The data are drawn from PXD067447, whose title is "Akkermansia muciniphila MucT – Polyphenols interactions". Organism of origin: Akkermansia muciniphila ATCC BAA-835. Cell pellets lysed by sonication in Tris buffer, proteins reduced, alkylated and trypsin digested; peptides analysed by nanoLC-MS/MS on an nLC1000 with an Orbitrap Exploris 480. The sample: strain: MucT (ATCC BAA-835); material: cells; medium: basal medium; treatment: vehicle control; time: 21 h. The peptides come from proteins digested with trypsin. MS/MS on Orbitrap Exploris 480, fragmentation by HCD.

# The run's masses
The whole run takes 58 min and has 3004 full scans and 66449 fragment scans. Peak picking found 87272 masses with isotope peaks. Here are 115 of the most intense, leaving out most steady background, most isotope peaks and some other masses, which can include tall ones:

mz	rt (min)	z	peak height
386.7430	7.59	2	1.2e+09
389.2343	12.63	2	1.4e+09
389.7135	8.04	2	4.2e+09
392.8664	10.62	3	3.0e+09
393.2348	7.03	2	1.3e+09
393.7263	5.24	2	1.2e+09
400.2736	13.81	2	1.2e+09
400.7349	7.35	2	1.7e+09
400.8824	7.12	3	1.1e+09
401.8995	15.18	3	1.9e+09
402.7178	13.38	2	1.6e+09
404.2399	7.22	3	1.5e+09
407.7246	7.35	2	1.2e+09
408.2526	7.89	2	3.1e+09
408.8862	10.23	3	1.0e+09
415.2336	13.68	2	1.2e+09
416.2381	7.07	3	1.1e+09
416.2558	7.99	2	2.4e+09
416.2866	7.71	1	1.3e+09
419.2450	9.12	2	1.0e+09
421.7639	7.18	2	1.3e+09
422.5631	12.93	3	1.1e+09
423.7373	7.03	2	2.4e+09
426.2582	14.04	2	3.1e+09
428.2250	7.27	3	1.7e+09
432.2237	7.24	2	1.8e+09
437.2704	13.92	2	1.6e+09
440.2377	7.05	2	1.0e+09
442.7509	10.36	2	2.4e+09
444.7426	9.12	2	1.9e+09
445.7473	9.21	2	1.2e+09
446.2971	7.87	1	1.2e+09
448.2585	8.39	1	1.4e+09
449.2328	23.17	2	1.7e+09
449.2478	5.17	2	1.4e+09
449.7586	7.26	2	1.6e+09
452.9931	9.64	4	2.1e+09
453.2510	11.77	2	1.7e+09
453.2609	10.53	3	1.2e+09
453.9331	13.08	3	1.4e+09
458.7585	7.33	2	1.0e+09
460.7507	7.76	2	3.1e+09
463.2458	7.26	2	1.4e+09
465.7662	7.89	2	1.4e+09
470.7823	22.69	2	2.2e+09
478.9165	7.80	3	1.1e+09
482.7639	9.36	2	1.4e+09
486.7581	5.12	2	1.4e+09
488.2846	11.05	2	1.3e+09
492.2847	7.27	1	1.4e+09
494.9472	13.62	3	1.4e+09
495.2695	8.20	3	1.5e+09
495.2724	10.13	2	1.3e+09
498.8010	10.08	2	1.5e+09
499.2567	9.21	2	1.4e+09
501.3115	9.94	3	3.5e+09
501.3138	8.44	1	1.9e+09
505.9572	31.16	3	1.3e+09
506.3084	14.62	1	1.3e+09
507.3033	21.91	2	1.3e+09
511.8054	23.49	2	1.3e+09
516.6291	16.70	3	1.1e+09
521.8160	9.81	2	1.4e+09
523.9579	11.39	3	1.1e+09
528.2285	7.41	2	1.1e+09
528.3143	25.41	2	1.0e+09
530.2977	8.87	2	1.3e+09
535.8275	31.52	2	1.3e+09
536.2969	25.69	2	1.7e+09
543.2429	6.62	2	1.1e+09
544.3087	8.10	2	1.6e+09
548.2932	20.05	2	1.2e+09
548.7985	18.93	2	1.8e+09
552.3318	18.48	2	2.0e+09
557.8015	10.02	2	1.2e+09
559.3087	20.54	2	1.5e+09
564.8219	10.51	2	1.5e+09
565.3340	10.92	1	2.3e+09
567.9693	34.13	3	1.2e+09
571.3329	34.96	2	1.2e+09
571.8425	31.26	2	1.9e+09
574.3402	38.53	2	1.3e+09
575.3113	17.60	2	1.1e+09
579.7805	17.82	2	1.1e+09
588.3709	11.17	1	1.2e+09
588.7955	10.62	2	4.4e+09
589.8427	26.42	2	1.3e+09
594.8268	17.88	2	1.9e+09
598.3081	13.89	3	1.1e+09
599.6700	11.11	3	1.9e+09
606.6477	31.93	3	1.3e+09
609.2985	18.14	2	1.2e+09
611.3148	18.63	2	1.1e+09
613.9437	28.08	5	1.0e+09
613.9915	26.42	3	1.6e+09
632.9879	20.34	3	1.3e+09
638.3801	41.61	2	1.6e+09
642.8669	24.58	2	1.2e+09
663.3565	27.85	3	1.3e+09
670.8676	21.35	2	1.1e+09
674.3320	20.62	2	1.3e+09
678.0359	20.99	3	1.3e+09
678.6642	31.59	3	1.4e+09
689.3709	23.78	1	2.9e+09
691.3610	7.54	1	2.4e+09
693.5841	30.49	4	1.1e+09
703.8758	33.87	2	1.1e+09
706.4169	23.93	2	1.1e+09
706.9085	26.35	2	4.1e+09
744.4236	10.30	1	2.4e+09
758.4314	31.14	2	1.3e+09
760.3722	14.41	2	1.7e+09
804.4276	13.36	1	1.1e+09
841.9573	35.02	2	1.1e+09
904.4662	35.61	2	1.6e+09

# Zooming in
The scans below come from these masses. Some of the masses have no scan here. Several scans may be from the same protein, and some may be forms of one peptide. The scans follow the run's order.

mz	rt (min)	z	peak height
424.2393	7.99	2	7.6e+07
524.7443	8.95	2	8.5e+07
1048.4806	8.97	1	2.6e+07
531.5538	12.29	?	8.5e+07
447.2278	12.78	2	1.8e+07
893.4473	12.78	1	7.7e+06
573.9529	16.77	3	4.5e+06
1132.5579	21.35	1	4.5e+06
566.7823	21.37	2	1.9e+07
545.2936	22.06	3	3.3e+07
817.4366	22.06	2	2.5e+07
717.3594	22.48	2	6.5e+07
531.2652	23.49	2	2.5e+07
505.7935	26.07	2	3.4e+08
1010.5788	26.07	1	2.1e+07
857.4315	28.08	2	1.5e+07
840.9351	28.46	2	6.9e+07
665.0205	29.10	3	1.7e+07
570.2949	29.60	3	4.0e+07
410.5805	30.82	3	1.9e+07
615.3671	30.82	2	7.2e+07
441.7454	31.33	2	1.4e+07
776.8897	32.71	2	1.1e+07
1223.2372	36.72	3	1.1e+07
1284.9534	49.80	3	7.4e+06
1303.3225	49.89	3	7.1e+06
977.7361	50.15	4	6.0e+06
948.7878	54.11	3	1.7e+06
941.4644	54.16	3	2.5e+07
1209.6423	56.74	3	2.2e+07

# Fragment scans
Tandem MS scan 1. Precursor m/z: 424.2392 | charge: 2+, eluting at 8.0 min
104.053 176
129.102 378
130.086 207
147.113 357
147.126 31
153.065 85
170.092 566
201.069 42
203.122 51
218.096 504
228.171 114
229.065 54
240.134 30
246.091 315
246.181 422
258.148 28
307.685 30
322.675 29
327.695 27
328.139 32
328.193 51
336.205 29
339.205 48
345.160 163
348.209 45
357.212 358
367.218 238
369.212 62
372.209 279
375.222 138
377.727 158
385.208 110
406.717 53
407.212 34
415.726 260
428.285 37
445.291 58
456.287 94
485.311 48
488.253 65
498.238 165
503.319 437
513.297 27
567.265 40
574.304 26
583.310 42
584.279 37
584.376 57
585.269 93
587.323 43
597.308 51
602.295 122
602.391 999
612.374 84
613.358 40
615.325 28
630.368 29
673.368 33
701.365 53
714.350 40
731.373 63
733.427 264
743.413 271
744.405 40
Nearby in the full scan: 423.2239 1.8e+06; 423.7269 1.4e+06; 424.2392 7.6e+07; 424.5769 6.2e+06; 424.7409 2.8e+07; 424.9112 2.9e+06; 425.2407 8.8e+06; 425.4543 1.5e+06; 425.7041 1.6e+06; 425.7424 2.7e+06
Annotation: 147.113 = y_1, 246.181 = y_2, 375.222 = y_3, 503.319 = y_4, 602.391 = y_5, 733.427 = y_6, 367.218 = y_6²⁺, 246.091 = b_2, 345.160 = b_3, 602.295 = b_5, 701.365 = b_6, 129.102 = y_1-H2O, 130.086 = y_1-NH3, 228.171 = y_2-H2O, 357.212 = y_3-H2O, 485.311 = y_4-H2O, 584.376 = y_5-H2O, 229.065 = b_2-NH3, 585.269 = b_5-NH3, 218.096 = a_2, 574.304 = a_5, 673.368 = a_6, 415.726 = p-NH3²⁺, 488.253 = internal-MVKE, 104.053 = imm. M
Shortlist:
#1 NMVKEVK	99%
Source protein: Verru_Chthon cassette protein A (Amuc_0172, B2ULX2)

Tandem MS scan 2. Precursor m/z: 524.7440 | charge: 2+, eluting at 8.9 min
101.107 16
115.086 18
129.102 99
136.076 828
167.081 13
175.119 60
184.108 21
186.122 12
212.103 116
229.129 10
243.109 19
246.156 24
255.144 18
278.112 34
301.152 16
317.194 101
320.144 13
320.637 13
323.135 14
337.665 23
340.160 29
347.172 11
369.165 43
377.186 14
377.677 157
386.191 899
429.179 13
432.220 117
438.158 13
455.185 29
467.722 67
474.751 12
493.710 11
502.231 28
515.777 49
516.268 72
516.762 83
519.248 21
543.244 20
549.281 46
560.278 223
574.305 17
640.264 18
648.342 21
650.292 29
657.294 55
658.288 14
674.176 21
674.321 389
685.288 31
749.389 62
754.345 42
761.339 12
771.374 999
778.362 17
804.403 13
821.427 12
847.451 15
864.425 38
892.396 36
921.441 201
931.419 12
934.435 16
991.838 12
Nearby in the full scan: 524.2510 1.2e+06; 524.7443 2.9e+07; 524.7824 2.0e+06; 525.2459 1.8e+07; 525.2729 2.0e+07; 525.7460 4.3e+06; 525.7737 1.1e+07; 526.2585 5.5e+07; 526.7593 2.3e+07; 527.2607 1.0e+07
Annotation: 175.119 = y_1, 246.156 = y_2, 317.194 = y_3, 432.220 = y_4, 560.278 = y_5, 674.321 = y_6, 337.665 = y_6²⁺, 771.374 = y_7, 386.191 = y_7²⁺, 934.435 = y_8, 467.722 = y_8²⁺, 278.112 = b_3, 229.129 = y_2-NH3, 657.294 = y_6-NH3, 754.345 = y_7-NH3, 377.186 = y_7-H2O²⁺, 377.677 = y_7-NH3²⁺, 184.108 = internal-PN-CO, 212.103 = internal-PN, 243.109 = internal-NQ, 340.160 = internal-PNQ, 455.185 = internal-PNQD, 136.076 = imm. Y
Shortlist:
#1 GGYPNQDAAR	99%
Source protein: Verru_Chthon cassette protein A (Amuc_0172, B2ULX2)
Probably co-isolated: KGDTVYNPR (2+), giving 186.122 = b_2, 301.152 = b_3, 549.281 = y_4, 648.342 = y_5, 749.389 = y_6, 864.425 = y_7, 921.441 = y_8

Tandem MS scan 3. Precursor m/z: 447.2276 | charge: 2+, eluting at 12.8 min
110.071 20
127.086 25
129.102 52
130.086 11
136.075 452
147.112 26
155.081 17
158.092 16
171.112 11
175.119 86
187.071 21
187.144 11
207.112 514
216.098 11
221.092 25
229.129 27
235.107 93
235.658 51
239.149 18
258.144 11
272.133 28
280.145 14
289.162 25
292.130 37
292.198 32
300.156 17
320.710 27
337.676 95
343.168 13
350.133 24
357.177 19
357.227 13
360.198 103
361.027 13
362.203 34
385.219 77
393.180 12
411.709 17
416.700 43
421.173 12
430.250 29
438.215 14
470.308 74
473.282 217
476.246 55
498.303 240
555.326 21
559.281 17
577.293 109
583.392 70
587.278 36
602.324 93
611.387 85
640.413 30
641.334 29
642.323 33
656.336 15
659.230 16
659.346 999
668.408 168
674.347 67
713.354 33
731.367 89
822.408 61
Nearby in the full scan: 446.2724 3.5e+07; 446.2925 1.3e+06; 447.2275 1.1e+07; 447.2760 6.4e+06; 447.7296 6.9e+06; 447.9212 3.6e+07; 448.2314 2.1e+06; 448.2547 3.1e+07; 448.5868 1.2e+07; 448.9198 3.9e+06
Annotation: 175.119 = y_1, 289.162 = y_2, 360.198 = y_3, 473.282 = y_4, 602.324 = y_5, 659.346 = y_6, 822.408 = y_7, 411.709 = y_7²⁺, 235.107 = b_2, 292.130 = b_3, 421.173 = b_4, 158.092 = y_1-NH3, 272.133 = y_2-NH3, 343.168 = y_3-NH3, 641.334 = y_6-H2O, 642.323 = y_6-NH3, 587.278 = b_6-H2O, 207.112 = a_2, 187.071 = internal-GE, 221.092 = internal-YG, 300.156 = internal-GEL, 350.133 = internal-YGE, 136.075 = imm. Y
Shortlist:
#1 AYGELANR	99%
Source protein: Verru_Chthon cassette protein A (Amuc_0172, B2ULX2)
Probably co-isolated: VRELLGPTNSQK (3+), giving 147.112 = y_1, 362.203 = y_3, 385.219 = b_3, 476.246 = y_4, 498.303 = b_4, 577.293 = y_5, 611.387 = b_5, 668.408 = b_6, 674.347 = y_6, 731.367 = y_7

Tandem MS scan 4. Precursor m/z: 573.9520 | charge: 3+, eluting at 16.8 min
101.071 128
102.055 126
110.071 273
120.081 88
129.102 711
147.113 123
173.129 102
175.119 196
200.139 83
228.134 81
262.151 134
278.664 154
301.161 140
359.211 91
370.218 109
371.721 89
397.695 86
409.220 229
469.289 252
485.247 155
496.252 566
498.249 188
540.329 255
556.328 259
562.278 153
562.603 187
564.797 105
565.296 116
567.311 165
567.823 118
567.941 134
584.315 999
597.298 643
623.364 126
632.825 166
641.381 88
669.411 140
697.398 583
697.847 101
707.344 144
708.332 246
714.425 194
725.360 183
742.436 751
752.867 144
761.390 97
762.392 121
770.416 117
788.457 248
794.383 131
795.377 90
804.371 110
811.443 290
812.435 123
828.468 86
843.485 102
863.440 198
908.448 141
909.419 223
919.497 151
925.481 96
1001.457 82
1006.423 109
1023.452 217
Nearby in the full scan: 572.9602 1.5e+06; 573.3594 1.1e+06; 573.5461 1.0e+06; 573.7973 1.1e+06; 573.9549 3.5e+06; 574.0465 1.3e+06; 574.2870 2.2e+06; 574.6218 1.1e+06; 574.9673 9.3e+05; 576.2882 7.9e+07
Annotation: none
Shortlist: unknown

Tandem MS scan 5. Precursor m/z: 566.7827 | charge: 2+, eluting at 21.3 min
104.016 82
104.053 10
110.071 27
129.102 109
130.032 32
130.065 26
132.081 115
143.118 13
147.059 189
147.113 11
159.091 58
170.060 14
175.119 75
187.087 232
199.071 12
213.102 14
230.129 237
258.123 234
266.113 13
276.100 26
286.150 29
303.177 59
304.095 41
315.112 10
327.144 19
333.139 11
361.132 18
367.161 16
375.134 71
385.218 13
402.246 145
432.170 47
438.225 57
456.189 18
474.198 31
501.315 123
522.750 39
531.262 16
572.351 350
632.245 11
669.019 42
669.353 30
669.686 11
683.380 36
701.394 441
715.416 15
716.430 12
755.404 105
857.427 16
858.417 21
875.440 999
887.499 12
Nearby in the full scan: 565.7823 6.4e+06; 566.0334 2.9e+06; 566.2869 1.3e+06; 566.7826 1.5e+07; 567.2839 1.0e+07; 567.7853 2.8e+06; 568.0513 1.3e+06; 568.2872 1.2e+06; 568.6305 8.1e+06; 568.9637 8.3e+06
Annotation: 175.119 = y_1, 303.177 = y_2, 402.246 = y_3, 501.315 = y_4, 572.351 = y_5, 701.394 = y_6, 875.440 = y_7, 438.225 = y_7²⁺, 531.262 = y_8²⁺, 258.123 = b_2, 432.170 = b_3, 632.245 = b_5, 286.150 = y_2-NH3, 385.218 = y_3-NH3, 683.380 = y_6-H2O, 857.427 = y_7-H2O, 858.417 = y_7-NH3, 522.750 = y_8-NH3²⁺, 230.129 = a_2, 276.100 = internal-C[+71.0371]E-CO, 304.095 = internal-C[+71.0371]E, 333.139 = internal-WC[+71.0371]-CO, 361.132 = internal-WC[+71.0371], 375.134 = internal-C[+71.0371]EA, 474.198 = internal-C[+71.0371]EAV, 159.091 = imm. W
Shortlist:
#1 AWC[+71.0371]EAVVQR	90%
Source protein: Verru_Chthon cassette protein A (Amuc_0172, B2ULX2)

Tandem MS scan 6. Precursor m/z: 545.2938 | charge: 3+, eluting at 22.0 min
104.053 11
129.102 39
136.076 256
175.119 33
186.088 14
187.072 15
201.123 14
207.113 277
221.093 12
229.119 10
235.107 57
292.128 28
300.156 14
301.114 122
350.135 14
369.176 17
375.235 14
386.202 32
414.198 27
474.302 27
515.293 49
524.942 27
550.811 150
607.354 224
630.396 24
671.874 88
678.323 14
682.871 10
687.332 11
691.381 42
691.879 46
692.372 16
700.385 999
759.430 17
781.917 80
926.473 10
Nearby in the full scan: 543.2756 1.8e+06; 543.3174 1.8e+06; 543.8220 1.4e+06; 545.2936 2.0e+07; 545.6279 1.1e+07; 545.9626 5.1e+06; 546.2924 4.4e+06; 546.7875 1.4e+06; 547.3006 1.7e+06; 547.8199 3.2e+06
Compared with scan 3, the neutral mass is about 740.42 Da heavier. Recurring here: that scan's b_2, b_3 and y_1. Moved by the same mass, divided by the ion's charge: that scan's y_7²⁺ to 781.917 (y_14²⁺ here).
Annotation: 175.119 = y_1, 375.235 = y_3, 474.302 = y_4, 630.396 = y_6, 759.430 = y_7, 515.293 = y_9²⁺, 550.811 = y_10²⁺, 607.354 = y_11²⁺, 671.874 = y_12²⁺, 700.385 = y_13²⁺, 781.917 = y_14²⁺, 235.107 = b_2, 292.128 = b_3, 691.381 = y_13-H2O²⁺, 207.113 = a_2, 186.088 = internal-AN, 187.072 = internal-GE, 201.123 = internal-LS, 221.093 = internal-YG, 300.156 = internal-GEL, 350.135 = internal-YGE, 136.076 = imm. Y, 691.879 = y_13-H2O²⁺ iso1
Shortlist:
#1 AYGELANREGVVLSR	99%
Source protein: Verru_Chthon cassette protein A (Amuc_0172, B2ULX2)

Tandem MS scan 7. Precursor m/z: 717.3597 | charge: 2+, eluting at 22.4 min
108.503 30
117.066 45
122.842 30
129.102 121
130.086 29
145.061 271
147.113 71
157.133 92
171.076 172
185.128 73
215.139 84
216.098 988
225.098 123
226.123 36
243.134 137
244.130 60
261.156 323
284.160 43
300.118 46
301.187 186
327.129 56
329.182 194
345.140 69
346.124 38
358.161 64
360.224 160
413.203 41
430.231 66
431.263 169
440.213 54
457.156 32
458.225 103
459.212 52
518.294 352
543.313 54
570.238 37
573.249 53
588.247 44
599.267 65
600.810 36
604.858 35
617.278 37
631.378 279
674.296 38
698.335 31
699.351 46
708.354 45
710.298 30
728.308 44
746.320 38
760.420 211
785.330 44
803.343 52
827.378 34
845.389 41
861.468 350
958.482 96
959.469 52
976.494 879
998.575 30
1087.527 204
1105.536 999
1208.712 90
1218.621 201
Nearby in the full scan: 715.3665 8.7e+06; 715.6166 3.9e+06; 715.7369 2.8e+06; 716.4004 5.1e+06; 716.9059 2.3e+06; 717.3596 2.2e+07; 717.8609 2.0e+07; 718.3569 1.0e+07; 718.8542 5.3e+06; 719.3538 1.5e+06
Annotation: 147.113 = y_1, 261.156 = y_2, 360.224 = y_3, 431.263 = y_4, 518.294 = y_5, 631.378 = y_6, 760.420 = y_7, 861.468 = y_8, 976.494 = y_9, 1105.536 = y_10, 1218.621 = y_11, 145.061 = b_2, 216.098 = b_3, 329.182 = b_4, 458.225 = b_5, 573.249 = b_6, 674.296 = b_7, 803.343 = b_8, 129.102 = y_1-H2O, 130.086 = y_1-NH3, 244.130 = y_2-NH3, 958.482 = y_9-H2O, 959.469 = y_9-NH3, 1087.527 = y_10-H2O, 600.810 = y_11-H2O²⁺, 440.213 = b_5-H2O, 785.330 = b_8-H2O, 117.066 = a_2, 301.187 = a_4, 430.231 = a_5, 708.354 = p-H2O²⁺, 157.133 = internal-AL-CO, 185.128 = internal-AL, 215.139 = internal-LE-CO, 243.134 = internal-LE, 346.124 = internal-EDT, 358.161 = internal-LED, 459.212 = internal-LEDT
Shortlist:
#1 SGALEDTELSAVNK	99%
Source protein: Verru_Chthon cassette protein A (Amuc_0172, B2ULX2)

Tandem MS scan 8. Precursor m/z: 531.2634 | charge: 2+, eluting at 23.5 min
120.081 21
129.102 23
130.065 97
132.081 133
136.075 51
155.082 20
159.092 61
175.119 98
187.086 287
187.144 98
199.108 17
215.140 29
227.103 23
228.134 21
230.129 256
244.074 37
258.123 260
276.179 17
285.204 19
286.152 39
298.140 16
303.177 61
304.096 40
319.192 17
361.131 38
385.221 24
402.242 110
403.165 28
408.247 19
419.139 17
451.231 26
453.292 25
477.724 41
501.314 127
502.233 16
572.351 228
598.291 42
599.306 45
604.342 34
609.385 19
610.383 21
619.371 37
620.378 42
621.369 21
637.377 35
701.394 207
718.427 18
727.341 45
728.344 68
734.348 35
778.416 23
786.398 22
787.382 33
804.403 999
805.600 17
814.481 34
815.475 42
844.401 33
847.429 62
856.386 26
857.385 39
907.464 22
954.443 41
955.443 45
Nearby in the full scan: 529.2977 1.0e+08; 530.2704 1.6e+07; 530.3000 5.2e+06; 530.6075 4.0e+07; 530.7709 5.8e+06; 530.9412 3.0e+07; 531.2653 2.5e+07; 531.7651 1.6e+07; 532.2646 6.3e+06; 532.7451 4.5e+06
Relative to scan 5, this peptide measures about 71.04 Da lighter. The peaks in common include scan 5's b_2, y_1, y_2, y_3, y_4, y_5 and y_6. Moved by the same mass: that scan's b_3 to 361.131, y_7 to 804.403.
Annotation: 175.119 = y_1, 303.177 = y_2, 402.242 = y_3, 501.314 = y_4, 572.351 = y_5, 701.394 = y_6, 804.403 = y_7, 258.123 = b_2, 361.131 = b_3, 286.152 = y_2-NH3, 385.221 = y_3-NH3, 786.398 = y_7-H2O, 787.382 = y_7-NH3, 230.129 = a_2, 228.134 = internal-VQ, 304.096 = internal-CEA, 403.165 = internal-CEAV, 419.139 = internal-WCE, 159.092 = imm. W
Shortlist:
#1 AWCEAVVQR	99%
Source protein: Verru_Chthon cassette protein A (Amuc_0172, B2ULX2)
Probably co-isolated: KRPAPSPEEFFER (3+), giving 285.204 = b_2, 451.231 = y_3, 453.292 = b_4, 637.377 = b_6, 727.341 = y_5, 856.386 = y_6

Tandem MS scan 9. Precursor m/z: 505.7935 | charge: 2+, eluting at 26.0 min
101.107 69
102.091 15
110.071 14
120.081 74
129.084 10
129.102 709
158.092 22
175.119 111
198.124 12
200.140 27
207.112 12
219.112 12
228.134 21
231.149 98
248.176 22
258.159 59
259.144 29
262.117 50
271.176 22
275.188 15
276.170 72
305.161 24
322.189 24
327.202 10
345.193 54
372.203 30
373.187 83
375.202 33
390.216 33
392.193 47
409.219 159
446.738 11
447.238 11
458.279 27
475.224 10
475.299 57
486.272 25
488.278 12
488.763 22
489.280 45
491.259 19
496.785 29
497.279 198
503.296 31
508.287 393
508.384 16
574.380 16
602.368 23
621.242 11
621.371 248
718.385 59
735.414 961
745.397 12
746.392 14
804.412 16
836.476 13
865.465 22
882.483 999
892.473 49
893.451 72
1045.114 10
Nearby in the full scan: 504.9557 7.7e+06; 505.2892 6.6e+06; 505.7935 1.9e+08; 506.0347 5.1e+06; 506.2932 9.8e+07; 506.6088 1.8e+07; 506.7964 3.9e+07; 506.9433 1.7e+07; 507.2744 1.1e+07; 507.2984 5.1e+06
Annotation: 175.119 = y_1, 322.189 = y_2, 409.219 = y_3, 508.287 = y_4, 621.371 = y_5, 735.414 = y_6, 882.483 = y_7, 276.170 = b_2, 390.216 = b_3, 503.296 = b_4, 602.368 = b_5, 158.092 = y_1-NH3, 305.161 = y_2-NH3, 392.193 = y_3-NH3, 491.259 = y_4-NH3, 718.385 = y_6-NH3, 258.159 = b_2-H2O, 259.144 = b_2-NH3, 372.203 = b_3-H2O, 373.187 = b_3-NH3, 486.272 = b_4-NH3, 101.107 = a_1, 248.176 = a_2, 475.299 = a_4, 496.785 = p-H2O²⁺, 497.279 = p-NH3²⁺, 200.140 = internal-NI-CO, 228.134 = internal-NI, 262.117 = internal-FN, 327.202 = internal-NIV, 375.202 = internal-FNI, 120.081 = imm. F
Shortlist:
#1 KFNIVSFR	99%
Source protein: Verru_Chthon cassette protein A (Amuc_0172, B2ULX2)

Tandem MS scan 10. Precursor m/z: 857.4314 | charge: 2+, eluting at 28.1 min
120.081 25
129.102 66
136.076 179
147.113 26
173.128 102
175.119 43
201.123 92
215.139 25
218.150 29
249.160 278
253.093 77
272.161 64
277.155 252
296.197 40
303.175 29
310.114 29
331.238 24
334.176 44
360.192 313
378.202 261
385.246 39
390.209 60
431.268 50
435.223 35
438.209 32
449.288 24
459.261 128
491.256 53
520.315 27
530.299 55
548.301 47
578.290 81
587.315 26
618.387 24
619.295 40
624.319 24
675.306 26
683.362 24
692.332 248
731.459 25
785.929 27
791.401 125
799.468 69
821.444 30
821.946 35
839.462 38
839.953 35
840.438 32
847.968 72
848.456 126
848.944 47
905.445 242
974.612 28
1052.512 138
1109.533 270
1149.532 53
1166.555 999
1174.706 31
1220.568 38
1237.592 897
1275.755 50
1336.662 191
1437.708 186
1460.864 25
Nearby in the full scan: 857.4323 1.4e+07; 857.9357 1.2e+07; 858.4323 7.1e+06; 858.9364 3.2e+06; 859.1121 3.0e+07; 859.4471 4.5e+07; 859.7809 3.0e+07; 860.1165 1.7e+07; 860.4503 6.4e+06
Annotation: 175.119 = y_1, 303.175 = y_2, 390.209 = y_3, 491.256 = y_4, 578.290 = y_5, 692.332 = y_6, 791.401 = y_7, 905.445 = y_8, 1052.512 = y_9, 1109.533 = y_10, 1166.555 = y_11, 1237.592 = y_12, 619.295 = y_12²⁺, 1336.662 = y_13, 1437.708 = y_14, 277.155 = b_2, 378.202 = b_3, 675.306 = y_6-NH3, 1149.532 = y_11-NH3, 1220.568 = y_12-NH3, 360.192 = b_3-H2O, 459.261 = b_4-H2O, 530.299 = b_5-H2O, 587.315 = b_6-H2O, 249.160 = a_2, 173.128 = internal-TV-CO, 201.123 = internal-TV, 215.139 = internal-LT, 272.161 = internal-TVA, 385.246 = internal-LTVA, 120.081 = imm. F, 136.076 = imm. Y
Shortlist:
#1 YLTVAGGFNVNSTSQR	99%
Source protein: Verru_Chthon cassette protein A (Amuc_0172, B2ULX2)

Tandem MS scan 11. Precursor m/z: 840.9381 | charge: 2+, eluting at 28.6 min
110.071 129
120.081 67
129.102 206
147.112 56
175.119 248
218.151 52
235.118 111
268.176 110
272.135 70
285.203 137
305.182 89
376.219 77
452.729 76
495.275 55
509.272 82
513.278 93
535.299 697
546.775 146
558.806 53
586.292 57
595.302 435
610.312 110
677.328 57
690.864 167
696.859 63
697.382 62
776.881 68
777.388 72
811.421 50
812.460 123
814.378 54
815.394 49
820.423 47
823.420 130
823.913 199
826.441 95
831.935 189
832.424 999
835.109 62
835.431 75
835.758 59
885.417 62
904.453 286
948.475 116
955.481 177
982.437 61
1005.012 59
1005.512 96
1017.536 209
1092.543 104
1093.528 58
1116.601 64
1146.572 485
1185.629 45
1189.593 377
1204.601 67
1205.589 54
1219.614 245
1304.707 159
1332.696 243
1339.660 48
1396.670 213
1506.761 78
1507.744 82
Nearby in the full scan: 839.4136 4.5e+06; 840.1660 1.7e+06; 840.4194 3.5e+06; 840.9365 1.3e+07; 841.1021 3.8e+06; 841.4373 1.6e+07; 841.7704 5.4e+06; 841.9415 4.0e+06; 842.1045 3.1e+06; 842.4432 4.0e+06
Annotation: 175.119 = y_1, 535.299 = y_4, 982.437 = y_8, 1396.670 = y_12, 776.881 = y_13²⁺, 285.203 = b_2, 1146.572 = b_10, 696.859 = b_12²⁺, 1506.761 = b_13, 272.135 = y_2-NH3, 268.176 = b_2-NH3, 831.935 = p-H2O²⁺, 832.424 = p-NH3²⁺, 120.081 = imm. F, 777.388 = y_13²⁺ iso1
Shortlist:
#1 KRGPFLNMSDFVNR	99%
Source protein: Verru_Chthon cassette protein A (Amuc_0172, B2ULX2)

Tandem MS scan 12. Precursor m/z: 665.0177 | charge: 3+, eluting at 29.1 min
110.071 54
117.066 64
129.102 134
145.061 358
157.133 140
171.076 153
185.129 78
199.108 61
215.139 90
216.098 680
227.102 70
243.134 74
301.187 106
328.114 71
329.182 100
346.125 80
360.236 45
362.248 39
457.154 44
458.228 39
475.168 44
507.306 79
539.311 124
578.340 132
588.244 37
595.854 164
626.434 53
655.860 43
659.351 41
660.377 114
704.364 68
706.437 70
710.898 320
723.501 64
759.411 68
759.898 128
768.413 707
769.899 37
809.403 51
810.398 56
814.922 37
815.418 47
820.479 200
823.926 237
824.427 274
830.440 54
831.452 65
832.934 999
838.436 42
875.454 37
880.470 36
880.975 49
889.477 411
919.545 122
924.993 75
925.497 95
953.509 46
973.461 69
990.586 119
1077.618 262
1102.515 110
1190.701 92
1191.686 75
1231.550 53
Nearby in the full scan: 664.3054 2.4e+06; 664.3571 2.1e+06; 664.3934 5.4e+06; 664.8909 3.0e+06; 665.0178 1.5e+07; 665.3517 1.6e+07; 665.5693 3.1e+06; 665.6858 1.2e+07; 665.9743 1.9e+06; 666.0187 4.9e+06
Against scan 7, this peptide measures about 559.33 Da heavier. The peaks in common include scan 7's b_2, b_3, b_4 and b_5. Shifted by that mass: scan 7's y_1 to 706.437 (y_6 here), y_2 to 820.479 (y_7 here), y_3 to 919.545 (y_8 here), y_4 to 990.586 (y_9 here), y_5 to 1077.618 (y_10 here).
Annotation: 360.236 = y_3, 507.306 = y_4, 578.340 = y_5, 706.437 = y_6, 820.479 = y_7, 919.545 = y_8, 990.586 = y_9, 1077.618 = y_10, 539.311 = y_10²⁺, 1190.701 = y_11, 595.854 = y_11²⁺, 660.377 = y_12²⁺, 710.898 = y_13²⁺, 768.413 = y_14²⁺, 832.934 = y_15²⁺, 889.477 = y_16²⁺, 924.993 = y_17²⁺, 953.509 = y_18²⁺, 145.061 = b_2, 216.098 = b_3, 329.182 = b_4, 458.228 = b_5, 129.102 = y_1-H2O, 759.411 = y_14-H2O²⁺, 759.898 = y_14-NH3²⁺, 823.926 = y_15-H2O²⁺, 824.427 = y_15-NH3²⁺, 880.470 = y_16-H2O²⁺, 117.066 = a_2, 301.187 = a_4, 157.133 = internal-AL-CO, 185.129 = internal-AL, 215.139 = internal-LE-CO, 243.134 = internal-LE, 328.114 = internal-EDT-H2O, 346.125 = internal-EDT, 475.168 = internal-EDTE, 880.975 = y_16-H2O²⁺ iso1, 925.497 = y_17²⁺ iso1
Shortlist:
#1 SGALEDTELSAVNKAFGRK	99%
Source protein: Verru_Chthon cassette protein A (Amuc_0172, B2ULX2)

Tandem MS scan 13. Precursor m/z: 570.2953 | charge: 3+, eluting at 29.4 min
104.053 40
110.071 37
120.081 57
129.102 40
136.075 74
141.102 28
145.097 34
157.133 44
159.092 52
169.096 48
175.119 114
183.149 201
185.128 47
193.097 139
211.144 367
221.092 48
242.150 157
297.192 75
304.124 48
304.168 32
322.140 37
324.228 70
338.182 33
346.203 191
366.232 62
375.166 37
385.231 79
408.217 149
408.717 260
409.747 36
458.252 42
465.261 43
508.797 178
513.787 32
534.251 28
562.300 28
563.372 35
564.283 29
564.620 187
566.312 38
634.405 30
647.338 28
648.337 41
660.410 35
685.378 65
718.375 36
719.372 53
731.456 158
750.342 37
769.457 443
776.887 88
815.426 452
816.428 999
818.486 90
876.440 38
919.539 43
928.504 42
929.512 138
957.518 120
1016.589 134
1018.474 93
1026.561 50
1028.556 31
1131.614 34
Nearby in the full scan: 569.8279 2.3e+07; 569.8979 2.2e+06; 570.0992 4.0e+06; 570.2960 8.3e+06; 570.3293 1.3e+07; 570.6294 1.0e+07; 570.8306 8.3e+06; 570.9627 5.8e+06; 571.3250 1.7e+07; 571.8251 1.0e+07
Annotation: 175.119 = y_1, 346.203 = y_5²⁺, 776.887 = y_13²⁺, 458.252 = b_4, 685.378 = b_6, 408.717 = b_7²⁺, 1018.474 = b_9, 876.440 = y_7-NH3, 564.620 = p-NH3³⁺, 104.053 = imm. M, 120.081 = imm. F
Shortlist:
#1 RGPFLNMSDFVNRR	90%
Source protein: Verru_Chthon cassette protein A (Amuc_0172, B2ULX2)
Probably co-isolated: LPIPALTEER (2+), giving 211.144 = b_2, 324.228 = b_3, 534.251 = y_4, 647.338 = y_5, 718.375 = y_6, 815.426 = y_7, 928.504 = y_8

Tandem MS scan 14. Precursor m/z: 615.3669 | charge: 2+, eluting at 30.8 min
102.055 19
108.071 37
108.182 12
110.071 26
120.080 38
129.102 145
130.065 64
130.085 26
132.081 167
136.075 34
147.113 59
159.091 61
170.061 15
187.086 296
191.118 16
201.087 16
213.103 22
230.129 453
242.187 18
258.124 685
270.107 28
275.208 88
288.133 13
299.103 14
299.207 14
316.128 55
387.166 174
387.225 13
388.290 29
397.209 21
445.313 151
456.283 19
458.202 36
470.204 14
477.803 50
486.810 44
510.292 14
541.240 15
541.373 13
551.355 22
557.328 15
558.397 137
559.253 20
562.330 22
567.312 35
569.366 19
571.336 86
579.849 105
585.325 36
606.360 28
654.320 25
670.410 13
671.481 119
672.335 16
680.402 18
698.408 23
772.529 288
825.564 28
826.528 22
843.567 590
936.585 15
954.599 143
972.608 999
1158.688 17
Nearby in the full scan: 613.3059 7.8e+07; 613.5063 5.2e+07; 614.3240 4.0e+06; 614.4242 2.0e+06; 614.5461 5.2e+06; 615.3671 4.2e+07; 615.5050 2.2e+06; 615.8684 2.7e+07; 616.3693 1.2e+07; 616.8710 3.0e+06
Annotation: 147.113 = y_1, 275.208 = y_2, 388.290 = y_3, 445.313 = y_4, 558.397 = y_5, 671.481 = y_6, 772.529 = y_7, 843.567 = y_8, 972.608 = y_9, 486.810 = y_9²⁺, 1158.688 = y_10, 579.849 = y_10²⁺, 258.124 = b_2, 387.166 = b_3, 458.202 = b_4, 559.253 = b_5, 672.335 = b_6, 129.102 = y_1-H2O, 130.085 = y_1-NH3, 541.373 = y_5-NH3, 954.599 = y_9-H2O, 477.803 = y_9-H2O²⁺, 571.336 = y_10-NH3²⁺, 541.240 = b_5-H2O, 654.320 = b_6-H2O, 230.129 = a_2, 606.360 = p-H2O²⁺, 201.087 = internal-EA, 242.187 = internal-LK, 288.133 = internal-WE-CO, 299.207 = internal-GLK, 316.128 = internal-WE, 102.055 = imm. E, 159.091 = imm. W
Shortlist:
#1 AWEATLLGLKK	99%
Source protein: Verru_Chthon cassette protein A (Amuc_0172, B2ULX2)

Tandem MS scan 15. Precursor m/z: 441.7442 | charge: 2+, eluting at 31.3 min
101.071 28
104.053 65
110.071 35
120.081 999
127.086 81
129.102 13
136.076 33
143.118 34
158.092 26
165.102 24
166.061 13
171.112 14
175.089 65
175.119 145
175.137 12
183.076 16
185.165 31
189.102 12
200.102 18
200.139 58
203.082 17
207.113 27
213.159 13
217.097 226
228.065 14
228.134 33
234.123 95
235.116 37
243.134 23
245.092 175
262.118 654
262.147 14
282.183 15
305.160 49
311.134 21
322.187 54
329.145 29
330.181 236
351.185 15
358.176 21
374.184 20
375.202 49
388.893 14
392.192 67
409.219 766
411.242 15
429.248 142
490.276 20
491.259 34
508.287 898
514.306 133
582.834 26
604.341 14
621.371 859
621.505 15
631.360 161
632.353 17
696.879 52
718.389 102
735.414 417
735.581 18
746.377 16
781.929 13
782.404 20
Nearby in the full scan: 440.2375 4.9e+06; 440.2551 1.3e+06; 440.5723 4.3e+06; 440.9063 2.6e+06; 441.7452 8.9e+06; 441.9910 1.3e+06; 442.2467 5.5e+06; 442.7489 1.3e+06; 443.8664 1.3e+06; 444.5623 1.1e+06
Against scan 9, this peptide measures about 128.10 Da lighter. Shared peaks include scan 9's y_1, y_2, y_3, y_4, y_5 and y_6. Moved by the same mass: scan 9's b_3 to 262.118 (b_2 here), b_4 to 375.202 (b_3 here).
Annotation: 175.119 = y_1, 322.187 = y_2, 409.219 = y_3, 508.287 = y_4, 621.371 = y_5, 735.414 = y_6, 262.118 = b_2, 375.202 = b_3, 158.092 = y_1-NH3, 305.160 = y_2-NH3, 392.192 = y_3-NH3, 490.276 = y_4-H2O, 491.259 = y_4-NH3, 604.341 = y_5-NH3, 718.389 = y_6-NH3, 245.092 = b_2-NH3, 358.176 = b_3-NH3, 234.123 = a_2, 185.165 = internal-IV-CO, 200.139 = internal-NI-CO, 213.159 = internal-IV, 228.134 = internal-NI, 120.081 = imm. F
Shortlist:
#1 FNIVSFR	99%
Source protein: Verru_Chthon cassette protein A (Amuc_0172, B2ULX2)

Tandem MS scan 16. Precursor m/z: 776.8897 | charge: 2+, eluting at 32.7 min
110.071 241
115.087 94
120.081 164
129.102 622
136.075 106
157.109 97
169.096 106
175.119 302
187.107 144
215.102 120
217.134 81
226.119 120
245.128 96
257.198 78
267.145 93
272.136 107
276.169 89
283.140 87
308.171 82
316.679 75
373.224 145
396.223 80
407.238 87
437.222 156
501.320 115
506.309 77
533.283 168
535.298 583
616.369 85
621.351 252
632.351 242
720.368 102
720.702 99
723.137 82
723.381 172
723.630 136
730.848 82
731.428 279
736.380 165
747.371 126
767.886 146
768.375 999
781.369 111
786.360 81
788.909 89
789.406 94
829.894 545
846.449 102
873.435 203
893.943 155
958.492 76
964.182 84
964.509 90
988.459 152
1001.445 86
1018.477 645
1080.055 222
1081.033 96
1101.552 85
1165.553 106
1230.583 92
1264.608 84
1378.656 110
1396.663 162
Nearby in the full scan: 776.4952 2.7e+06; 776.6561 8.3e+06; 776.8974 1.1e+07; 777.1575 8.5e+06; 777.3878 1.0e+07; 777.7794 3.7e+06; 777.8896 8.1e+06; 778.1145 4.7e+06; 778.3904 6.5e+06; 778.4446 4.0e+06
Compared with scan 11, this peptide measures about 128.10 Da lighter. Recurring here: that scan's y_1, y_4 and y_12. Moved by the same mass: that scan's b_10 to 1018.477 (b_9 here), b_13 to 1378.656 (b_12 here).
Annotation: 175.119 = y_1, 535.298 = y_4, 1396.663 = y_12, 1018.477 = b_9, 1165.553 = b_10, 1264.608 = b_11, 1378.656 = b_12, 157.109 = y_1-H2O, 272.136 = y_2-NH3, 1001.445 = b_9-NH3, 767.886 = p-H2O²⁺, 768.375 = p-NH3²⁺, 120.081 = imm. F
Shortlist:
#1 RGPFLNMSDFVNR	90%
Source protein: Verru_Chthon cassette protein A (Amuc_0172, B2ULX2)
Probably co-isolated: VDPQGLHVVPFKKPTTEELDHDFLWR (4+), giving 215.102 = b_2, 621.351 = y_4, 736.380 = y_5, 846.449 = b_8, 873.435 = y_6, 988.459 = y_7, 1101.552 = y_8, 1230.583 = y_9

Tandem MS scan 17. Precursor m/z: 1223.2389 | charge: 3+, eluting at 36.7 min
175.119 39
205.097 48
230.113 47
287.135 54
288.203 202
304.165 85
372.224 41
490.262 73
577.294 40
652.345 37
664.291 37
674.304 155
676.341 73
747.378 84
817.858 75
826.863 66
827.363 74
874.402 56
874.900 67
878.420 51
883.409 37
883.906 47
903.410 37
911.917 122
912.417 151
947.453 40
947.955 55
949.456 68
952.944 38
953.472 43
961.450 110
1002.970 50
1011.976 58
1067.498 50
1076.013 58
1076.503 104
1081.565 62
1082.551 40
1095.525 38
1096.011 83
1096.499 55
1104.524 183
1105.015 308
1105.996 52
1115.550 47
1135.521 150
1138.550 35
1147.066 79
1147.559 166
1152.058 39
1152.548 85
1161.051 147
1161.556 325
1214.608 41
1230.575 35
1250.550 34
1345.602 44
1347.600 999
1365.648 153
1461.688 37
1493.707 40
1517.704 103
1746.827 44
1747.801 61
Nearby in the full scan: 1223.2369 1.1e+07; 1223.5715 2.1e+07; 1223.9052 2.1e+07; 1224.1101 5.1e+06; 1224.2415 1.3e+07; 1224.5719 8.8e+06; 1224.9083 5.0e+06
Annotation: 175.119 = y_1, 288.203 = y_2, 490.262 = y_4, 676.341 = y_5, 747.378 = y_6, 878.420 = y_7, 949.456 = y_8, 1135.521 = y_10, 1250.550 = y_11, 1347.600 = y_12, 674.304 = y_12²⁺, 1517.704 = y_14, 1746.827 = y_16, 205.097 = b_2, 304.165 = b_3, 664.291 = b_7, 1115.550 = b_11, 1230.575 = b_12, 1345.602 = b_13, 826.863 = b_16²⁺, 883.409 = b_17²⁺, 911.917 = b_18²⁺, 961.450 = b_19²⁺, 1011.976 = b_20²⁺, 1161.051 = b_23²⁺, 1493.707 = y_28-H2O²⁺, 817.858 = b_16-H2O²⁺, 1747.801 = b_17-H2O, 874.402 = b_17-H2O²⁺, 874.900 = b_17-NH3²⁺, 903.410 = b_18-NH3²⁺, 952.944 = b_19-NH3²⁺, 1002.970 = b_20-H2O²⁺, 1067.498 = b_21-NH3²⁺, 1152.058 = b_23-H2O²⁺, 1152.548 = b_23-NH3²⁺, 230.113 = internal-TQ, 287.135 = internal-TQG, 827.363 = b_16²⁺ iso1, 883.906 = b_17²⁺ iso1, 912.417 = b_18²⁺ iso1, 1161.556 = b_23²⁺ iso1
Shortlist:
#1 FGVASSDKSHVDDYGSIGVTQGIPDGEAMAWSDLR	99%
Source protein: Verru_Chthon cassette protein A (Amuc_0172, B2ULX2)
Probably co-isolated: FTQKFTSLQPVMQFADSDSLR (2+), giving 577.294 = y_5, 652.345 = b_5, 1081.565 = b_9, 1365.648 = y_12

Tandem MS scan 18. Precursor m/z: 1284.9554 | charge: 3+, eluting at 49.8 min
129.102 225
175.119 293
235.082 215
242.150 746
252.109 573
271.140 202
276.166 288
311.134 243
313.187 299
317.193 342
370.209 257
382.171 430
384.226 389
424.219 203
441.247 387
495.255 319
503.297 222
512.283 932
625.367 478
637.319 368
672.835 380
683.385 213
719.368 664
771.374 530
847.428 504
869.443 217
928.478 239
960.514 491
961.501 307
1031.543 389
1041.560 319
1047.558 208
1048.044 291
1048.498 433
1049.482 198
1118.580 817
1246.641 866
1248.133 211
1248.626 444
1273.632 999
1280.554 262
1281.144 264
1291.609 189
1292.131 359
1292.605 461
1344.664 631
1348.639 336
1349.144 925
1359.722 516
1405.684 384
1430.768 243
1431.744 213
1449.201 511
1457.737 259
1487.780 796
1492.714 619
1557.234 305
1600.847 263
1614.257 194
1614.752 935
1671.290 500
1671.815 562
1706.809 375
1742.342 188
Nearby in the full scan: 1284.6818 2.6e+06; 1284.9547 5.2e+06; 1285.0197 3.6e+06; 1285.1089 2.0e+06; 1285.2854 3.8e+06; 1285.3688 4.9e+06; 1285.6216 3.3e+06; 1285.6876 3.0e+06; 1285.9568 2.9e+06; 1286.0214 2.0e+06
Compared with scan 2, the neutral mass is about 2804.37 Da heavier. Recurring here: that scan's y_1, y_3 and y_7.
Annotation: 175.119 = y_1, 317.193 = y_3, 771.374 = y_7, 1048.498 = y_10, 1273.632 = y_12, 637.319 = y_12²⁺, 1344.664 = y_13, 672.835 = y_13²⁺, 1457.737 = y_14, 1291.609 = y_24²⁺, 1349.144 = y_25²⁺, 1405.684 = y_26²⁺, 1449.201 = y_27²⁺, 1492.714 = y_28²⁺, 1557.234 = y_29²⁺, 1614.752 = y_30²⁺, 1671.290 = y_31²⁺, 1706.809 = y_32²⁺, 1742.342 = y_33²⁺, 242.150 = b_3, 370.209 = b_4, 441.247 = b_5, 512.283 = b_6, 625.367 = b_7, 869.443 = b_9, 424.219 = b_5-NH3, 495.255 = b_6-NH3, 271.140 = internal-QAA, 313.187 = internal-ALQ, 384.226 = internal-ALQA
Shortlist:
#1 GALQAAIDESSIN[+0.9840]STFDELSDMVIAPKGGYPNQDAAR	85%
Source protein: Verru_Chthon cassette protein A (Amuc_0172, B2ULX2)

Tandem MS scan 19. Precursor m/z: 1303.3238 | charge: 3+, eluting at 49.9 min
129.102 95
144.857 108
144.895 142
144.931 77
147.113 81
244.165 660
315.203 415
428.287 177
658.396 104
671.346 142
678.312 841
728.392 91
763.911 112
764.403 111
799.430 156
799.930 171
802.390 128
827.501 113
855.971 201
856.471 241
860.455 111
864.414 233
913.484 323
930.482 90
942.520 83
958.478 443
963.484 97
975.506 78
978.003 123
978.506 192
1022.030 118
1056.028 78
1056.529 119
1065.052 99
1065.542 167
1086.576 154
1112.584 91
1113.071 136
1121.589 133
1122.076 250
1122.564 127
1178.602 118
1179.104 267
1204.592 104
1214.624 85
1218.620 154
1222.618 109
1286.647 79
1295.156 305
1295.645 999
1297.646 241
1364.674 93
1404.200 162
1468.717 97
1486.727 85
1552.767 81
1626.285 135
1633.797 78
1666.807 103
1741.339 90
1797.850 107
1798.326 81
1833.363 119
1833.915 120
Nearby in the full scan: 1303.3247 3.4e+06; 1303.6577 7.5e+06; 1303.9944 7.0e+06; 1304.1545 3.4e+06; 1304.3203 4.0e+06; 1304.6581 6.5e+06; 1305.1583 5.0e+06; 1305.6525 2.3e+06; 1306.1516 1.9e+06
Annotation: 147.113 = y_1, 244.165 = y_2, 315.203 = y_3, 428.287 = y_4, 658.396 = y_6, 860.455 = y_8, 1364.674 = y_12, 1552.767 = y_14, 1666.807 = y_15, 671.346 = b_6, 802.390 = b_7, 958.478 = b_9, 1086.576 = b_10, 1214.624 = b_12, 728.392 = b_14²⁺, 763.911 = b_15²⁺, 799.430 = b_16²⁺, 855.971 = b_17²⁺, 913.484 = b_18²⁺, 978.003 = b_19²⁺, 1065.052 = b_21²⁺, 1121.589 = b_22²⁺, 1178.602 = b_23²⁺, 129.102 = y_1-H2O, 1056.028 = b_21-H2O²⁺, 1056.529 = b_21-NH3²⁺, 1112.584 = b_22-H2O²⁺, 1113.071 = b_22-NH3²⁺, 930.482 = a_9, 1297.646 = p-NH3³⁺, 799.930 = b_16²⁺ iso1, 856.471 = b_17²⁺ iso1, 978.506 = b_19²⁺ iso1, 1179.104 = b_23²⁺ iso1
Shortlist:
#1 RLQSGEMGVKGALQAAIDESSINSTFDELSDMVIAPK	99%
Source protein: Verru_Chthon cassette protein A (Amuc_0172, B2ULX2)

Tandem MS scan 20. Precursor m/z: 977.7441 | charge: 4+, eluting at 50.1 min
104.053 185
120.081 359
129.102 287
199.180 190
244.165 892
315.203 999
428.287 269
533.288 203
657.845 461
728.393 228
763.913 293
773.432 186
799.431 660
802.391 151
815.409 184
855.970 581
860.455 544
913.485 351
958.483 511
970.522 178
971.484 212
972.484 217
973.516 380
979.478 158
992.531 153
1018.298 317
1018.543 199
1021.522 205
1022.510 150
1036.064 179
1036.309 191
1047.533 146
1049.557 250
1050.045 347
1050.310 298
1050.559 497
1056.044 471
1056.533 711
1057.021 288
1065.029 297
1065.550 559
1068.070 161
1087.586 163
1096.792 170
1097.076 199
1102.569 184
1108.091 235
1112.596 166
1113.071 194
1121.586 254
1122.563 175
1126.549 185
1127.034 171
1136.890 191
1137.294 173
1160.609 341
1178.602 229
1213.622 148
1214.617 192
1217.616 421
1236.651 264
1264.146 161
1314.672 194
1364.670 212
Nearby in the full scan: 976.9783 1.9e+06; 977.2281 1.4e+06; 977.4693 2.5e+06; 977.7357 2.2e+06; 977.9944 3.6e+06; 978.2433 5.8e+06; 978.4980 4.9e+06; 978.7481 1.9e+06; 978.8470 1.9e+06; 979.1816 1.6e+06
The same neutral mass as scan 19, at another charge and at about the same time. The peaks in common include that scan's b_21²⁺, b_22²⁺, b_23²⁺, y_2, y_3, y_4, y_8 and y_12.
Annotation: 244.165 = y_2, 315.203 = y_3, 428.287 = y_4, 773.432 = y_7, 860.455 = y_8, 1102.569 = y_10, 1217.616 = y_11, 1364.670 = y_12, 802.391 = b_7, 958.483 = b_9, 1214.617 = b_12, 728.393 = b_14²⁺, 763.913 = b_15²⁺, 799.431 = b_16²⁺, 533.288 = b_16³⁺, 855.970 = b_17²⁺, 913.485 = b_18²⁺, 1021.522 = b_20²⁺, 1065.029 = b_21²⁺, 1121.586 = b_22²⁺, 1178.602 = b_23²⁺, 129.102 = y_1-H2O, 1056.044 = b_21-H2O²⁺, 1056.533 = b_21-NH3²⁺, 1113.071 = b_22-NH3²⁺, 1213.622 = b_24-NH3²⁺, 1264.146 = b_25-NH3²⁺, 104.053 = imm. M, 120.081 = imm. F
Shortlist:
#1 RLQSGEMGVKGALQAAIDESSINSTFDELSDMVIAPK	99%
Source protein: Verru_Chthon cassette protein A (Amuc_0172, B2ULX2)

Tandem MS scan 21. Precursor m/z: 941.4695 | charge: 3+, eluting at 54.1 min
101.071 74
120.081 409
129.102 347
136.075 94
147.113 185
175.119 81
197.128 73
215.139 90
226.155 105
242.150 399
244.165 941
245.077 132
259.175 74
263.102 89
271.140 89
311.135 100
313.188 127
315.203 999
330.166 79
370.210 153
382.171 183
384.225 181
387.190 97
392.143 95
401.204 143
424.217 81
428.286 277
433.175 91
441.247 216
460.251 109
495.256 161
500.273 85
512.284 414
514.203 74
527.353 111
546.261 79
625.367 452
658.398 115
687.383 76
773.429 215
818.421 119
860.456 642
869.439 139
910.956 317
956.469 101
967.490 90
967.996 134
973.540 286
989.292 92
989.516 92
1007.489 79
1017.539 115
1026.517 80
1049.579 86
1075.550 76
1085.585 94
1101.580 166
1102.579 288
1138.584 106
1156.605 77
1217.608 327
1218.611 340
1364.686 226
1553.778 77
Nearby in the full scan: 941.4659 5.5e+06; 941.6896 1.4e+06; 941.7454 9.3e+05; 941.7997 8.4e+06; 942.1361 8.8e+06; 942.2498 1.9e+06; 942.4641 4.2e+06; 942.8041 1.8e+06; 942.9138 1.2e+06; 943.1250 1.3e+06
Relative to scan 20, this peptide measures about 1085.56 Da lighter. Shared peaks include scan 20's y_2, y_3, y_4, y_7, y_8, y_10, y_11 and y_12.
Annotation: 147.113 = y_1, 244.165 = y_2, 315.203 = y_3, 428.286 = y_4, 527.353 = y_5, 658.398 = y_6, 773.429 = y_7, 860.456 = y_8, 973.540 = y_9, 1102.579 = y_10, 1217.608 = y_11, 1364.686 = y_12, 242.150 = b_3, 370.210 = b_4, 441.247 = b_5, 512.284 = b_6, 625.367 = b_7, 869.439 = b_9, 956.469 = b_10, 129.102 = y_1-H2O, 226.155 = y_2-H2O, 424.217 = b_5-NH3, 495.256 = b_6-NH3, 1138.584 = b_12-H2O, 101.071 = a_2, 245.077 = internal-DE, 263.102 = internal-FD, 271.140 = internal-QAA, 313.188 = internal-ALQ, 330.166 = internal-ELS, 384.225 = internal-ALQA, 392.143 = internal-FDE, 433.175 = internal-SDMV, 120.081 = imm. F, 1218.611 = y_11 iso1
Shortlist:
#1 GALQAAIDESSINSTFDELSDMVIAPK	99%
Source protein: Verru_Chthon cassette protein A (Amuc_0172, B2ULX2)

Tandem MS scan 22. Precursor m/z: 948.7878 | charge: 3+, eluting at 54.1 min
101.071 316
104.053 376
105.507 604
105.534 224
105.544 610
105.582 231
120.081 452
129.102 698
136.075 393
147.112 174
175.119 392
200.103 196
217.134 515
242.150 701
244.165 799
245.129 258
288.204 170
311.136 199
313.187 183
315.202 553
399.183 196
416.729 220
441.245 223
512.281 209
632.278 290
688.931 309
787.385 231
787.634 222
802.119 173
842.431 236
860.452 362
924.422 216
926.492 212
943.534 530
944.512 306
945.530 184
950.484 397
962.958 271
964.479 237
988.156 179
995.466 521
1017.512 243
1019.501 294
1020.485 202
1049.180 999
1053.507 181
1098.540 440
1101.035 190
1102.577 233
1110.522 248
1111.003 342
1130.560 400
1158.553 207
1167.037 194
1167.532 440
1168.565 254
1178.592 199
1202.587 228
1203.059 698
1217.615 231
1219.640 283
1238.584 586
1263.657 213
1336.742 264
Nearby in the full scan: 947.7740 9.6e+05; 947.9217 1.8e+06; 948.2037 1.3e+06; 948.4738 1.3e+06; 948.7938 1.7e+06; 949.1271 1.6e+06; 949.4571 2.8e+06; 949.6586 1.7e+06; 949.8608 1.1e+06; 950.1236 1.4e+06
Annotation: 147.112 = y_1, 244.165 = y_2, 315.202 = y_3, 860.452 = y_8, 1102.577 = y_10, 1217.615 = y_11, 1167.037 = y_21²⁺, 242.150 = b_3, 441.245 = b_5, 512.281 = b_6, 129.102 = y_1-H2O, 842.431 = y_8-H2O, 101.071 = a_2, 313.187 = internal-ALQ, 104.053 = imm. M, 120.081 = imm. F, 1167.532 = y_21²⁺ iso1
Shortlist:
#1 GALQAAIDESSINSTFDELSDMVIAPK with a sodium ion in place of a proton (+21.982 Da); the site is not settled	40%
Source protein: Verru_Chthon cassette protein A (Amuc_0172, B2ULX2), if the peptide is right

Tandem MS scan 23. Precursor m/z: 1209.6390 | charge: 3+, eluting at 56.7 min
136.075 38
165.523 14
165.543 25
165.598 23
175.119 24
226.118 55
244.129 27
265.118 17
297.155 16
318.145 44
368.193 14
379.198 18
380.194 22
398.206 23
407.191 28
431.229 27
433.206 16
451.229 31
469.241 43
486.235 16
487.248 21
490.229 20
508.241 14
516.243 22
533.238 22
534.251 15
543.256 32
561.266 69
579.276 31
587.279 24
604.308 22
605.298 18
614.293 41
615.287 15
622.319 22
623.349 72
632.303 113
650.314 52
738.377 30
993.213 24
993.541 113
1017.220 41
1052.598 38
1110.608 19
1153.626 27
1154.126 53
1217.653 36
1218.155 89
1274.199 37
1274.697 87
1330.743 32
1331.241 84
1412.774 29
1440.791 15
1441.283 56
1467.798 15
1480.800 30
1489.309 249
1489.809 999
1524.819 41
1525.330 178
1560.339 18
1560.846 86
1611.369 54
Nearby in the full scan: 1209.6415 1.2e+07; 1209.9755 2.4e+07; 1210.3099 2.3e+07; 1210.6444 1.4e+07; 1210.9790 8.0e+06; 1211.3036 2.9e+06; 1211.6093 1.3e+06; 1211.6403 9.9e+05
Annotation: 175.119 = y_1, 623.349 = y_5, 738.377 = y_6, 1052.598 = y_19²⁺, 1153.626 = y_21²⁺, 1217.653 = y_22²⁺, 1274.199 = y_23²⁺, 1330.743 = y_24²⁺, 1440.791 = y_26²⁺, 1489.309 = y_27²⁺, 1524.819 = y_28²⁺, 1560.339 = y_29²⁺, 244.129 = b_3, 407.191 = b_4, 508.241 = b_5, 579.276 = b_6, 650.314 = b_7, 1480.800 = y_27-NH3²⁺, 226.118 = b_3-H2O, 490.229 = b_5-H2O, 561.266 = b_6-H2O, 632.303 = b_7-H2O, 379.198 = a_4, 622.319 = a_7, 297.155 = internal-AAPG, 318.145 = internal-PGY, 431.229 = internal-PGYL, 136.075 = imm. Y, 1154.126 = y_21²⁺ iso1, 1218.155 = y_22²⁺ iso1, 1274.697 = y_23²⁺ iso1, 1331.241 = y_24²⁺ iso1
Shortlist:
#1 GSVYTAAPGYLIQSDVLAVLGNILTTRDDTFTVR	90%
Source protein: Verru_Chthon cassette protein A (Amuc_0172, B2ULX2)

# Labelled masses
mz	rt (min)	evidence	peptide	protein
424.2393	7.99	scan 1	NMVKEVK	Verru_Chthon cassette protein A (B2ULX2)
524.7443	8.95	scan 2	GGYPNQDAAR	Verru_Chthon cassette protein A (B2ULX2)
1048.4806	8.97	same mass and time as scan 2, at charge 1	GGYPNQDAAR	Verru_Chthon cassette protein A (B2ULX2)
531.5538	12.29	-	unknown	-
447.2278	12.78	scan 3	AYGELANR	Verru_Chthon cassette protein A (B2ULX2)
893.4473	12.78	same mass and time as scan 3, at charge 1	AYGELANR	Verru_Chthon cassette protein A (B2ULX2)
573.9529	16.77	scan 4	unknown	-
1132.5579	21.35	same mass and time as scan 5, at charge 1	AWC[+71.0371]EAVVQR	Verru_Chthon cassette protein A (B2ULX2)
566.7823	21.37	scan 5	AWC[+71.0371]EAVVQR	Verru_Chthon cassette protein A (B2ULX2)
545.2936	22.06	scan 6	AYGELANREGVVLSR	Verru_Chthon cassette protein A (B2ULX2)
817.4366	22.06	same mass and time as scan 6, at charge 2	AYGELANREGVVLSR	Verru_Chthon cassette protein A (B2ULX2)
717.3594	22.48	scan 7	SGALEDTELSAVNK	Verru_Chthon cassette protein A (B2ULX2)
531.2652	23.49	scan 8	AWCEAVVQR	Verru_Chthon cassette protein A (B2ULX2)
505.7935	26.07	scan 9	KFNIVSFR	Verru_Chthon cassette protein A (B2ULX2)
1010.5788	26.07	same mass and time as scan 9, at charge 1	KFNIVSFR	Verru_Chthon cassette protein A (B2ULX2)
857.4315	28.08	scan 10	YLTVAGGFNVNSTSQR	Verru_Chthon cassette protein A (B2ULX2)
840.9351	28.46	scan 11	KRGPFLNMSDFVNR	Verru_Chthon cassette protein A (B2ULX2)
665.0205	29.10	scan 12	SGALEDTELSAVNKAFGRK	Verru_Chthon cassette protein A (B2ULX2)
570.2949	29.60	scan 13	RGPFLNMSDFVNRR	Verru_Chthon cassette protein A (B2ULX2)
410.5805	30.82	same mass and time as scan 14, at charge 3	AWEATLLGLKK	Verru_Chthon cassette protein A (B2ULX2)
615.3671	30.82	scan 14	AWEATLLGLKK	Verru_Chthon cassette protein A (B2ULX2)
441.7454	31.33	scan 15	FNIVSFR	Verru_Chthon cassette protein A (B2ULX2)
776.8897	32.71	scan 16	RGPFLNMSDFVNR	Verru_Chthon cassette protein A (B2ULX2)
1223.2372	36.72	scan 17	FGVASSDKSHVDDYGSIGVTQGIPDGEAMAWSDLR	Verru_Chthon cassette protein A (B2ULX2)
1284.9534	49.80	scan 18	GALQAAIDESSIN[+0.9840]STFDELSDMVIAPKGGYPNQDAAR	Verru_Chthon cassette protein A (B2ULX2)
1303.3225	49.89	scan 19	RLQSGEMGVKGALQAAIDESSINSTFDELSDMVIAPK	Verru_Chthon cassette protein A (B2ULX2)
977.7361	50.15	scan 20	RLQSGEMGVKGALQAAIDESSINSTFDELSDMVIAPK	Verru_Chthon cassette protein A (B2ULX2)
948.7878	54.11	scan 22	GALQAAIDESSINSTFDELSDMVIAPK, carrying a sodium ion in place of a proton (+21.982 Da) at an undetermined site (only a guess)	Verru_Chthon cassette protein A (B2ULX2), if the peptide is right
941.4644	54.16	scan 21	GALQAAIDESSINSTFDELSDMVIAPK	Verru_Chthon cassette protein A (B2ULX2)
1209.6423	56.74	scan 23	GSVYTAAPGYLIQSDVLAVLGNILTTRDDTFTVR	Verru_Chthon cassette protein A (B2ULX2)

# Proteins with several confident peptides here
- Scans 1, 2, 3, 5, 6, 7, 8, 9, 10, 11, 12, 13, 14, 15, 16, 17, 18, 19, 20, 21 and 23: 19 peptides of Verru_Chthon cassette protein A (Amuc_0172, B2ULX2). These scans cover residues 1023-1049, 1073-1107, 1120-1245 and 1267-1292 of its 1299 residues. Scan 22 may belong here too.